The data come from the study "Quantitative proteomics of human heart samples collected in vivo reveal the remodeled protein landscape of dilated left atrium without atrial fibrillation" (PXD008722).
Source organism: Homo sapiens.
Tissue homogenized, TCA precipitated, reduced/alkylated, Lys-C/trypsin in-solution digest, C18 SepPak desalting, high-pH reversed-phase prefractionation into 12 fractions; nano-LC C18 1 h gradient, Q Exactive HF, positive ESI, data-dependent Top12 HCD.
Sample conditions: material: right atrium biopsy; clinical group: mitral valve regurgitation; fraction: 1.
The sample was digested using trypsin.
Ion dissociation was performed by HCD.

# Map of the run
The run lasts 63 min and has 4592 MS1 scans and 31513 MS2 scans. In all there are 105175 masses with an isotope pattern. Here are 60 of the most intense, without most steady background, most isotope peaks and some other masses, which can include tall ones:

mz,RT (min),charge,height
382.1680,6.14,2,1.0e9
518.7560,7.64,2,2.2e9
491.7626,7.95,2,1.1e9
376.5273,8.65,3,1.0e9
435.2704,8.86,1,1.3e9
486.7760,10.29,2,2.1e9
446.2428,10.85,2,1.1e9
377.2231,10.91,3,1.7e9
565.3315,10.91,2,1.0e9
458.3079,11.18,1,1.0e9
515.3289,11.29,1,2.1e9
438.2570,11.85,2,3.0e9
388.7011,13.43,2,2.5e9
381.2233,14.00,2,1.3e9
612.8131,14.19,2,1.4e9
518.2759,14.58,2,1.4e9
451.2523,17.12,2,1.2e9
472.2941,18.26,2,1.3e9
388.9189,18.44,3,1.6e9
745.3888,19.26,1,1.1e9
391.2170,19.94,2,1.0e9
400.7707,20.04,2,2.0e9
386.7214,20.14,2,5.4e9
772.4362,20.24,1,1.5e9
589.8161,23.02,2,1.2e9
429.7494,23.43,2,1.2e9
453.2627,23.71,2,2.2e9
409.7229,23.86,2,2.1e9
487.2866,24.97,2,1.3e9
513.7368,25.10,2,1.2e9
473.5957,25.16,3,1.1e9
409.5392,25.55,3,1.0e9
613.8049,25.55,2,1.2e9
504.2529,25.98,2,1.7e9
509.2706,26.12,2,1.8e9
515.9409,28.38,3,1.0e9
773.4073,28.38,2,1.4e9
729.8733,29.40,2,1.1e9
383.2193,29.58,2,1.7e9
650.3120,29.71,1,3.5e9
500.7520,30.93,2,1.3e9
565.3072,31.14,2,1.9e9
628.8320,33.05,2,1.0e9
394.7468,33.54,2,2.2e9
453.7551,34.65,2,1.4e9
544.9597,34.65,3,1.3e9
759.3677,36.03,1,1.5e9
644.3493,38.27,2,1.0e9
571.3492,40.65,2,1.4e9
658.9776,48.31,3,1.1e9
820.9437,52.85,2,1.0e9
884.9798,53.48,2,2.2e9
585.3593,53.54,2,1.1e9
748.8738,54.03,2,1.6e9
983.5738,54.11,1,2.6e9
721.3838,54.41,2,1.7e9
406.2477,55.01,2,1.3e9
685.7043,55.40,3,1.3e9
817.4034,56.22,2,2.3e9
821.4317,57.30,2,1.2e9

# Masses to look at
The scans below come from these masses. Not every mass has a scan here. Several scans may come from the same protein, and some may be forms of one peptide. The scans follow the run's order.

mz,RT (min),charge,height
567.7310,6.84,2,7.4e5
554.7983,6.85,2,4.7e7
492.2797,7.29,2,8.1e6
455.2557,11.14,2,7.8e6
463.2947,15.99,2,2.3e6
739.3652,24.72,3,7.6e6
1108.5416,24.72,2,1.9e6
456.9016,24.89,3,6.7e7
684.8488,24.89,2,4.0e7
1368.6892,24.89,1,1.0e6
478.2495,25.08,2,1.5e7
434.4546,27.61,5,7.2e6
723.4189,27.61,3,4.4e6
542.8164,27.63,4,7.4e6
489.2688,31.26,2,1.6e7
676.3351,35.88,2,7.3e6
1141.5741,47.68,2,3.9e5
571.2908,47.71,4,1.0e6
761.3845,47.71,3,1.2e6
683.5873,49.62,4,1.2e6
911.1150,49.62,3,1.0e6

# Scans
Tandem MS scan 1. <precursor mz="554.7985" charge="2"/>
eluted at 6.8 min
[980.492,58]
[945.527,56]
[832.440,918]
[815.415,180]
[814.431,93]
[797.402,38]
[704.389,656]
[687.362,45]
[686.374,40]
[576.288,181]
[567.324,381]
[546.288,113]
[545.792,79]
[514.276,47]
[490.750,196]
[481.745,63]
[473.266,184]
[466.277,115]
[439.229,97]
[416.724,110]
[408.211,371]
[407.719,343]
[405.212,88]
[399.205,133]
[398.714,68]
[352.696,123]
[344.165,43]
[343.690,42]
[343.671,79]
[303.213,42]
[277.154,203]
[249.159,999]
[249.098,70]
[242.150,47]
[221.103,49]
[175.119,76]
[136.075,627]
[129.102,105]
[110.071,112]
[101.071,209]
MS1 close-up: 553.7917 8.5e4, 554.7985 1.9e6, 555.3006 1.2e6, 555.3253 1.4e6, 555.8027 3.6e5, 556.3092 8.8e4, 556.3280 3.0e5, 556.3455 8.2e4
Peak identities: 303.213 is y2 +RK | 466.277 is y3 +Y | 567.324 is y4 +T | 704.389 is y5 +H | 352.696 is y5++ | 832.440 is y6 +Q | 416.724 is y6++ | 945.527 is y7 +I | 473.266 is y7++ | 277.154 is b2 +YI | 405.212 is b3 +Q | 481.745 is b7++ | 129.102 is y1-H2O | 686.374 is y5-H2O | 687.362 is y5-NH3 | 343.690 is y5-H2O++ | 814.431 is y6-H2O | 815.415 is y6-NH3 | 407.719 is y6-H2O++ | 408.211 is y6-NH3++ | 249.159 is a2 | 545.792 is precursor-H2O++ | 546.288 is precursor-NH3++ | 242.150 is internal IQ | 101.071 is Q immonium | 110.071 is H immonium | 136.075 is Y immonium
Candidates:
1. YIQHTYRK (secure)
Source protein: Rho GDP-dissociation inhibitor 1 (ARHGDIA, P52565)

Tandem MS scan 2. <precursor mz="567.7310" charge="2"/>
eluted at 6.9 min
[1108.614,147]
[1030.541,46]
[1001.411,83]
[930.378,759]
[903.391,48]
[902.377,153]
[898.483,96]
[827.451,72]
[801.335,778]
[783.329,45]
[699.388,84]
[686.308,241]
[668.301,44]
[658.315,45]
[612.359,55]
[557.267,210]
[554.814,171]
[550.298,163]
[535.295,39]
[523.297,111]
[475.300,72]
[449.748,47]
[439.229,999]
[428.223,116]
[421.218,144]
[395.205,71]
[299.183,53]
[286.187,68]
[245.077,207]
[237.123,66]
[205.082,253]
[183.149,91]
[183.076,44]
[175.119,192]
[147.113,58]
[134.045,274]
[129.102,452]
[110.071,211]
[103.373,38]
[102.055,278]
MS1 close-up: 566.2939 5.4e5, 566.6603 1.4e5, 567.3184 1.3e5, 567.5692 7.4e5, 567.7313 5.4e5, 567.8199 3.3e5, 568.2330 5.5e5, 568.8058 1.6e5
Peak identities: 134.045 is y1 +D | 205.082 is y2 +A | 299.183 is b3 +RAA | 428.223 is b4 +E | 557.267 is b5 +E | 686.308 is b6 +E | 801.335 is b7 +D | 930.378 is b8 +E | 1001.411 is b9 +A | 668.301 is b6-H2O | 783.329 is b7-H2O | 658.315 is a6 | 902.377 is a8 | 245.077 is internal ED | 102.055 is E immonium
Candidates:
1. RAAEEEDEAD (secure)
Source protein: Parathymosin (PTMS, P20962)

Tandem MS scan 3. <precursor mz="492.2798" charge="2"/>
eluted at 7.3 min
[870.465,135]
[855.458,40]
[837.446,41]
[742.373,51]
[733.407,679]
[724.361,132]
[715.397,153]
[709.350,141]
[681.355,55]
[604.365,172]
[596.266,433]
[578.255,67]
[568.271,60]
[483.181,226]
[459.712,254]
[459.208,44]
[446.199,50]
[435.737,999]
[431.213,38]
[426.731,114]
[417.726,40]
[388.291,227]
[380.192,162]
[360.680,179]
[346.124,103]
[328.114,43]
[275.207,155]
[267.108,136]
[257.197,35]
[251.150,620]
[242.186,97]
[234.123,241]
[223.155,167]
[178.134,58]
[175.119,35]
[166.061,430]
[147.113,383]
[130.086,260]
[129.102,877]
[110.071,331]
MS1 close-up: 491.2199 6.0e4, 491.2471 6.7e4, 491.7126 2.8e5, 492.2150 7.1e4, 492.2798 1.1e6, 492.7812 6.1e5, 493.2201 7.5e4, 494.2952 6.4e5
Peak identities: 147.113 is y1 +K | 388.291 is y3 +KL | 267.108 is b2 +(ac)-SH | 596.266 is b5 +TEV | 724.361 is b6 +K | 837.446 is b7 +L | 129.102 is y1-H2O | 130.086 is y1-NH3 | 242.186 is y2-H2O | 578.255 is b5-H2O | 568.271 is a5 | 110.071 is H immonium
Candidates:
1. (ac)-SHTEVKLK (uncertain)
2. LHSEIKEK (outside chance)
The fragments do not clearly separate these candidates.
Source protein: Testis-expressed protein 30 (TEX30, Q5JUR7), if the peptide is right

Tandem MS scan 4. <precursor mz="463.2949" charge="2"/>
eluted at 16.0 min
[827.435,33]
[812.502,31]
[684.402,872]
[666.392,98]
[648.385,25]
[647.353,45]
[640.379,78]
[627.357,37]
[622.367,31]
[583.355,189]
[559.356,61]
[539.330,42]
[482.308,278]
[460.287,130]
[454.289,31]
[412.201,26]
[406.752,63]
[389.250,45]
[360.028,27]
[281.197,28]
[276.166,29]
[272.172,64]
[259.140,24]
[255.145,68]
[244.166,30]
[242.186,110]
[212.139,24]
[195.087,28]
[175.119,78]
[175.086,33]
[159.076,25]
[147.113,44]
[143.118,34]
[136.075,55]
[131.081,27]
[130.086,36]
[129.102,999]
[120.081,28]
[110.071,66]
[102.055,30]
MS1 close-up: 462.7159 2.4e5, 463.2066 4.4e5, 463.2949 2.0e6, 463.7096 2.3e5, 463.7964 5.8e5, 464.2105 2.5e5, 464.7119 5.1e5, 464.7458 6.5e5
Peak identities: 175.119 is y1 +R | 272.172 is y2 +P | 482.308 is y4 +PL | 583.355 is y5 +T | 684.402 is y6 +T | 812.502 is y7 +K | 406.752 is y7++ | 242.186 is b2 +LK | 255.145 is y2-NH3 | 666.392 is y6-H2O | 454.289 is precursor-H2O++
Candidates:
1. LKTTPLPR (secure)
Source protein: Haloacid dehalogenase-like hydrolase domain-containing 5 (HDHD5, Q9BXW7)

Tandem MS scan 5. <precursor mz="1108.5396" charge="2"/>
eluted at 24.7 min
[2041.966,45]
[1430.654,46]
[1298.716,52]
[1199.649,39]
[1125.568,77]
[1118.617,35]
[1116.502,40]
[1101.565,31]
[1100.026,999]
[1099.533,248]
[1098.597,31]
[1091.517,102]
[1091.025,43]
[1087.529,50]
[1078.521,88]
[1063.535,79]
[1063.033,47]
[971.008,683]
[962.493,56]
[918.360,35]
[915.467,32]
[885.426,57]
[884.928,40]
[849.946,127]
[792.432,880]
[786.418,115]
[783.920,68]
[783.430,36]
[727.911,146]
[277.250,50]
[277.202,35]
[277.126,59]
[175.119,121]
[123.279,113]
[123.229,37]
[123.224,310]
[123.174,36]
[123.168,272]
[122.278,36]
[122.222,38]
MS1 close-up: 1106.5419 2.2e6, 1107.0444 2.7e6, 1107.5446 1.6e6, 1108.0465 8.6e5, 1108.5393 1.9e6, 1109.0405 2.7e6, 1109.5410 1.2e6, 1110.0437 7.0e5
Peak identities: 175.119 is y1 +R | 786.418 is y7 | 915.467 is y8 +E | 1199.649 is y11 +VGK | 1298.716 is y12 +V | 727.911 is y13++ +R | 792.432 is y14++ +E | 849.946 is y15++ +D | 971.008 is y17++ +LE | 918.360 is b7 | 1116.502 is b9 +VV | 1430.654 is b12 +GKE | 2041.966 is b18 | 783.430 is y14-H2O++ | 783.920 is y14-NH3++ | 962.493 is y17-NH3++ | 1099.533 is precursor-H2O++ | 1100.026 is precursor-NH3++
Candidates:
1. C(cam)DLEDERVVGKEQGQNLAR (secure)
Source protein: Ras-related protein Rap-1A (RAP1A, P62834) (or a close relative)

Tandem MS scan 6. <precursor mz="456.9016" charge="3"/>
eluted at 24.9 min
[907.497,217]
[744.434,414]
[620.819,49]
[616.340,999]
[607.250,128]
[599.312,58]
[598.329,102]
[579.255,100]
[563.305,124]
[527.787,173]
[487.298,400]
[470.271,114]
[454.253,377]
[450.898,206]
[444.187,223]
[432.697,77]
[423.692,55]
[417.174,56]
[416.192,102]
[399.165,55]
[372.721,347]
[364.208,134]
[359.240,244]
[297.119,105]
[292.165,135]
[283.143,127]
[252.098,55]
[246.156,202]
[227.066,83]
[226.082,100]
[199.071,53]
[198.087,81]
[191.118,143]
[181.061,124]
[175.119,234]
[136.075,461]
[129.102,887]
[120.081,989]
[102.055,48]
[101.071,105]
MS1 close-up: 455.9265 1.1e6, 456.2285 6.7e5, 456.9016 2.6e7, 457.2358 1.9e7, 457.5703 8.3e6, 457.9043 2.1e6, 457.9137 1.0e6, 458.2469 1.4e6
Peak identities: 175.119 is y1 +R | 246.156 is y2 +A | 359.240 is y3 +L | 487.298 is y4 +Q | 616.340 is y5 +E | 744.434 is y6 +K | 372.721 is y6++ | 907.497 is y7 +Y | 454.253 is y7++ | 527.787 is y8++ +F | 563.305 is y9++ +A | 620.819 is y10++ +D | 470.271 is y4-NH3 | 598.329 is y5-H2O | 599.312 is y5-NH3 | 364.208 is y6-NH3++ | 226.082 is b2-H2O | 227.066 is b2-NH3 | 297.119 is b3-H2O | 444.187 is b4-H2O | 607.250 is b5-H2O | 432.697 is b7-H2O++ | 101.071 is a1 | 450.898 is precursor-H2O+++ | 292.165 is internal YK | 102.055 is E immonium | 120.081 is F immonium | 136.075 is Y immonium
Candidates:
1. QDAFYKEQLAR (secure)
Source protein: MICOS complex subunit MIC19 (CHCHD3, Q9NX63)

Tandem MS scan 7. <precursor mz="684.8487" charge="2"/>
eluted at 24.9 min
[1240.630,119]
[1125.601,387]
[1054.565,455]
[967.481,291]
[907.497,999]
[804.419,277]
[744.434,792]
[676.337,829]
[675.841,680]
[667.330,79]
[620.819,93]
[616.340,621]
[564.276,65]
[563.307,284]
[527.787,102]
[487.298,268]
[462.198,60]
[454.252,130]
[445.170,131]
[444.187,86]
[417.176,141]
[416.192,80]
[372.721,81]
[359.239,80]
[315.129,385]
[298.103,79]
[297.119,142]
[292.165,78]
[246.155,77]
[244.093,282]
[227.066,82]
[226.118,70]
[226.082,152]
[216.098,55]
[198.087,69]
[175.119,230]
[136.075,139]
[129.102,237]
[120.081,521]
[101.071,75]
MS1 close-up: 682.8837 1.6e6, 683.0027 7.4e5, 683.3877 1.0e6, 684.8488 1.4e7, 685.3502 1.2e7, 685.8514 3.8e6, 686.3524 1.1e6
Same neutral mass as scan 6, at another charge and at about the same time. The peaks in common include that scan's y5, y6, y6++, y7, y7++, y8++, y9++ and y10++.
Peak identities: 175.119 is y1 +R | 246.155 is y2 +A | 359.239 is y3 +L | 487.298 is y4 +Q | 616.340 is y5 +E | 744.434 is y6 +K | 372.721 is y6++ | 907.497 is y7 +Y | 454.252 is y7++ | 1054.565 is y8 +F | 527.787 is y8++ | 1125.601 is y9 +A | 563.307 is y9++ | 1240.630 is y10 +D | 620.819 is y10++ | 244.093 is b2 +QD | 315.129 is b3 +A | 462.198 is b4 +F | 226.082 is b2-H2O | 227.066 is b2-NH3 | 297.119 is b3-H2O | 298.103 is b3-NH3 | 444.187 is b4-H2O | 445.170 is b4-NH3 | 101.071 is a1 | 216.098 is a2 | 675.841 is precursor-H2O++ | 676.337 is precursor-NH3++ | 292.165 is internal YK | 120.081 is F immonium | 136.075 is Y immonium
Candidates:
1. QDAFYKEQLAR (secure)
Source protein: MICOS complex subunit MIC19 (CHCHD3, Q9NX63)

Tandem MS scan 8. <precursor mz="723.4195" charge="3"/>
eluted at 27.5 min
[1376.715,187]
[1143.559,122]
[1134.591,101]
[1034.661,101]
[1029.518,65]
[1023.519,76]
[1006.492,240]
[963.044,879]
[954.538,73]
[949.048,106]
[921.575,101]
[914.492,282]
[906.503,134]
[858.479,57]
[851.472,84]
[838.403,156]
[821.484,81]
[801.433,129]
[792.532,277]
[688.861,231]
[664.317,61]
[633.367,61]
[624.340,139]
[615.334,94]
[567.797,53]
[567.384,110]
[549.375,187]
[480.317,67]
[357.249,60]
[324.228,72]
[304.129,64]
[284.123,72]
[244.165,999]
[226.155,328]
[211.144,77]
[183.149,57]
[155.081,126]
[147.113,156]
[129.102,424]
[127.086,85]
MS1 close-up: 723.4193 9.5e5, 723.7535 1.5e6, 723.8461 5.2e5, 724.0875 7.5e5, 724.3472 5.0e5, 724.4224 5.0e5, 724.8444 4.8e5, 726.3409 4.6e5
Peak identities: 147.113 is y1 +K | 244.165 is y2 +P | 357.249 is y3 +I | 567.384 is y5 +PI | 792.532 is y7 +PK | 921.575 is y8 +E | 1034.661 is y9 +L | 155.081 is b2 +GP | 284.123 is b3 +E | 838.403 is b8 | 1006.492 is b10 +PA | 1134.591 is b11 +K | 567.797 is b11++ | 624.340 is b12++ +L | 1376.715 is b13 +E | 688.861 is b13++ | 801.433 is b15++ +PK | 906.503 is b17++ +PI | 963.044 is b18++ +I | 129.102 is y1-H2O | 226.155 is y2-H2O | 615.334 is b12-H2O++ | 954.538 is b18-NH3++ | 127.086 is a2 | 183.149 is internal PI-CO | 211.144 is internal PI | 324.228 is internal PII | 549.375 is internal PKPII
Candidates:
1. GPEPARETPAKLEPKPIIPK (secure)
Source protein: Junctophilin-2 (JPH2, Q9BR39)

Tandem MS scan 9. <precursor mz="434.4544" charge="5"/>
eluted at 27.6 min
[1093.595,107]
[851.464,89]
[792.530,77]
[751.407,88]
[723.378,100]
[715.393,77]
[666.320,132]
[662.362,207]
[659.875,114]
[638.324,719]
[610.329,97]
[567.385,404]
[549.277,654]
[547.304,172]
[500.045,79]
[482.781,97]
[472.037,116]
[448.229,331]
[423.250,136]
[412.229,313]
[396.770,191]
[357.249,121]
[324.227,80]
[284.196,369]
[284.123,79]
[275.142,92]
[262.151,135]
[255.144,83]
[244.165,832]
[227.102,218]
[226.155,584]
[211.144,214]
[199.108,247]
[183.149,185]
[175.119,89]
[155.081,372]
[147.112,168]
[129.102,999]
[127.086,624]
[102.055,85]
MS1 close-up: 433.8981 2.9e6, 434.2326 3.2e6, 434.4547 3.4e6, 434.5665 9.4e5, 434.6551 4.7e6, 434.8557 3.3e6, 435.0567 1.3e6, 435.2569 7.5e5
Same neutral mass as scan 8, at another charge and at about the same time. Shared peaks include scan 8's b2, b3, y1, y2, y3, y5 and y7.
Peak identities: 147.112 is y1 +K | 244.165 is y2 +P | 357.249 is y3 +I | 567.385 is y5 +PI | 284.196 is y5++ | 792.530 is y7 +PK | 396.770 is y7++ | 155.081 is b2 +GP | 284.123 is b3 +E | 129.102 is y1-H2O | 226.155 is y2-H2O | 127.086 is a2 | 324.227 is internal PII | 102.055 is E immonium
Candidates:
1. GPEPARETPAKLEPKPIIPK (probable)
Source protein: Junctophilin-2 (JPH2, Q9BR39)
Apparently also in the isolation window: GRPTPEITWSR, 3+, precursor 433.90. Ions: 175.119 is y1 | 262.151 is y2 | 412.229 is b4 | 448.229 is y3 | 549.277 is y4 | 638.324 is b6 | 662.362 is y5 | 751.407 is b7

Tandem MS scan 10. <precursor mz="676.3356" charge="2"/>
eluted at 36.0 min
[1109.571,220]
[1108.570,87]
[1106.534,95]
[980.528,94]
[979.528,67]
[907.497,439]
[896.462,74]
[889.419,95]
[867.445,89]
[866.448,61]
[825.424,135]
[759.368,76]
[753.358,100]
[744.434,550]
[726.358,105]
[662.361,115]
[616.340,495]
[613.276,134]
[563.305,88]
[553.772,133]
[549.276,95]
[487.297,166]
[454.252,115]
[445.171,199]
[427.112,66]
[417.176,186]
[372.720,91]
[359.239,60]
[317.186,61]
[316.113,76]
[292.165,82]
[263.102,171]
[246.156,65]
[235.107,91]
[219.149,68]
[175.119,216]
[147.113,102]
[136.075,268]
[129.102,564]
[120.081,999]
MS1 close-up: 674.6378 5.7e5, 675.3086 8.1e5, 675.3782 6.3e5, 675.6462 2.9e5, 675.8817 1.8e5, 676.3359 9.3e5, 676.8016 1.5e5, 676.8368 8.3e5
Against scan 7, the neutral mass is about 17.03 Da lighter. The peaks in common include scan 7's y3, y4, y5, y6, y6++, y7, y7++ and y9++. Moved by the same mass: scan 7's b4 to 445.171.
Peak identities: 175.119 is y1 +R | 246.156 is y2 +A | 359.239 is y3 +L | 487.297 is y4 +Q | 616.340 is y5 +E | 744.434 is y6 +K | 372.720 is y6++ | 907.497 is y7 +Y | 454.252 is y7++ | 563.305 is y9++ +AF | 445.171 is b4 | 1108.570 is y9-NH3 | 417.176 is a4 | 292.165 is internal YK | 120.081 is F immonium | 136.075 is Y immonium
Candidates:
1. (pyro)-QDAFYKEQLAR (secure)
Source protein: MICOS complex subunit MIC19 (CHCHD3, Q9NX63)

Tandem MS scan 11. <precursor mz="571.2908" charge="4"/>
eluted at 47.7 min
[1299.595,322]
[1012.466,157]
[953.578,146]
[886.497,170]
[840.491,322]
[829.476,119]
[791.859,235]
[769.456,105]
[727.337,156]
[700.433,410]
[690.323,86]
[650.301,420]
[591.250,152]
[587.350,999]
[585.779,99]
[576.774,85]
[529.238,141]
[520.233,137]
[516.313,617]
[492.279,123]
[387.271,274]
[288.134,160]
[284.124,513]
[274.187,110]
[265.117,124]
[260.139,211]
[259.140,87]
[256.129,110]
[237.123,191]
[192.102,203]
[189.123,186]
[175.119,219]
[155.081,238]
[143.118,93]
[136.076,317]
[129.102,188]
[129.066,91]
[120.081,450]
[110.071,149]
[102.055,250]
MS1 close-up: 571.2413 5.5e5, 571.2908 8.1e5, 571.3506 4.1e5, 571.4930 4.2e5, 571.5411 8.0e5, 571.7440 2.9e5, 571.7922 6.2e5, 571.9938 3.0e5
Peak identities: 175.119 is y1 +R | 274.187 is y2 +V | 387.271 is y3 +L | 516.313 is y4 +E | 587.350 is y5 +A | 700.433 is y6 +L | 829.476 is y7 +E | 886.497 is y8 +G | 492.279 is y9++ +P | 288.134 is b2 +TW | 529.238 is b10++ | 585.779 is b11++ +L | 1299.595 is b12 +E | 650.301 is b12++ | 727.337 is b14++ +PG | 791.859 is b15++ +E | 520.233 is b10-H2O++ | 576.774 is b11-H2O++ | 260.139 is a2 | 155.081 is internal PG | 284.124 is internal EPG | 102.055 is E immonium | 110.071 is H immonium
Candidates:
1. TWKGSDHSASLEPGELAELVR (secure)
Source protein: N-acetylneuraminate-9-phosphate synthase (NANS, Q9NR45)

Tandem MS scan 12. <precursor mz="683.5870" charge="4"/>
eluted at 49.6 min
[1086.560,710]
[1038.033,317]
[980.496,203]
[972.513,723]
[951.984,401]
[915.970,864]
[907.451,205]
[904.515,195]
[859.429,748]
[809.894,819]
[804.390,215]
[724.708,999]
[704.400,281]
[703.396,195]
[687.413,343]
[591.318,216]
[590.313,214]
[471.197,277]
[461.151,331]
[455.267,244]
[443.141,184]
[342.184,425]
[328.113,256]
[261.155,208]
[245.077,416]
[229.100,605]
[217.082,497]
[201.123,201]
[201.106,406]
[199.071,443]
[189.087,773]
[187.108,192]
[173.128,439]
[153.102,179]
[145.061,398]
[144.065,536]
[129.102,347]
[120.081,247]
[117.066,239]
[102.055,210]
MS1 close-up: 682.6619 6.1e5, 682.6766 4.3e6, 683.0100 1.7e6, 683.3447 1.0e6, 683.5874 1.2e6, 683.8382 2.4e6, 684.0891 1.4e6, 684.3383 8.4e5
Peak identities: 687.413 is y6 | 809.894 is y14++ | 859.429 is y15++ +V | 915.970 is y16++ +L | 972.513 is y17++ +I | 1038.033 is y18++ +M | 1086.560 is y19++ +P | 724.708 is y19+++ | 217.082 is b2 +DT | 461.151 is b4 +ED | 129.102 is y1-H2O | 187.108 is y2-NH3 | 907.451 is y16-NH3++ | 199.071 is b2-H2O | 328.113 is b3-H2O | 443.141 is b4-H2O | 189.087 is a2 | 201.106 is internal PM-CO | 229.100 is internal PM | 245.077 is internal ED | 342.184 is internal PMI | 455.267 is internal PMIL | 102.055 is E immonium
Candidates:
1. DTEDVPMILVGNKC(cam)DLEDERVVGK (probable)
Source protein: Ras-related protein Rap-1A (RAP1A, P62834)

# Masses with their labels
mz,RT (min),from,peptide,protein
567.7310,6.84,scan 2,RAAEEEDEAD,PTMS
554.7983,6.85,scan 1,YIQHTYRK,ARHGDIA
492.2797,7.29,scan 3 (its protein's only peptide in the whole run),(ac)-SHTEVKLK (only a guess),"TEX30, if the peptide is right (rests on one peptide)"
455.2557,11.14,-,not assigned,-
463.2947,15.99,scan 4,LKTTPLPR,HDHD5
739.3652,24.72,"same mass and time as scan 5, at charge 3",C(cam)DLEDERVVGKEQGQNLAR,RAP1A (or a close relative)
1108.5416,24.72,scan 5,C(cam)DLEDERVVGKEQGQNLAR,RAP1A (or a close relative)
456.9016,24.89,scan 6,QDAFYKEQLAR,CHCHD3
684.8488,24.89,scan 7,QDAFYKEQLAR,CHCHD3
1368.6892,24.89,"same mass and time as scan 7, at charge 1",QDAFYKEQLAR,CHCHD3
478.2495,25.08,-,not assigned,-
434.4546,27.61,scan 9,GPEPARETPAKLEPKPIIPK,JPH2
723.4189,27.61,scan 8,GPEPARETPAKLEPKPIIPK,JPH2
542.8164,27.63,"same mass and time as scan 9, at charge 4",GPEPARETPAKLEPKPIIPK,JPH2
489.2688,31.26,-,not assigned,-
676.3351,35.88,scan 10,(pyro)-QDAFYKEQLAR,CHCHD3
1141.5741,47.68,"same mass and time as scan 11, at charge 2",TWKGSDHSASLEPGELAELVR,NANS
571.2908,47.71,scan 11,TWKGSDHSASLEPGELAELVR,NANS
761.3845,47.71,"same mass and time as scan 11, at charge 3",TWKGSDHSASLEPGELAELVR,NANS
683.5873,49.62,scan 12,DTEDVPMILVGNKC(cam)DLEDERVVGK,RAP1A
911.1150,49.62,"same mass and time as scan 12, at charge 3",DTEDVPMILVGNKC(cam)DLEDERVVGK,RAP1A

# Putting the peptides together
- Scans 5 and 12: 2 peptides of Ras-related protein Rap-1A (RAP1A, P62834). These scans cover residues 105-136 of its 184 residues. 1 of the peptides could also come from a close relative.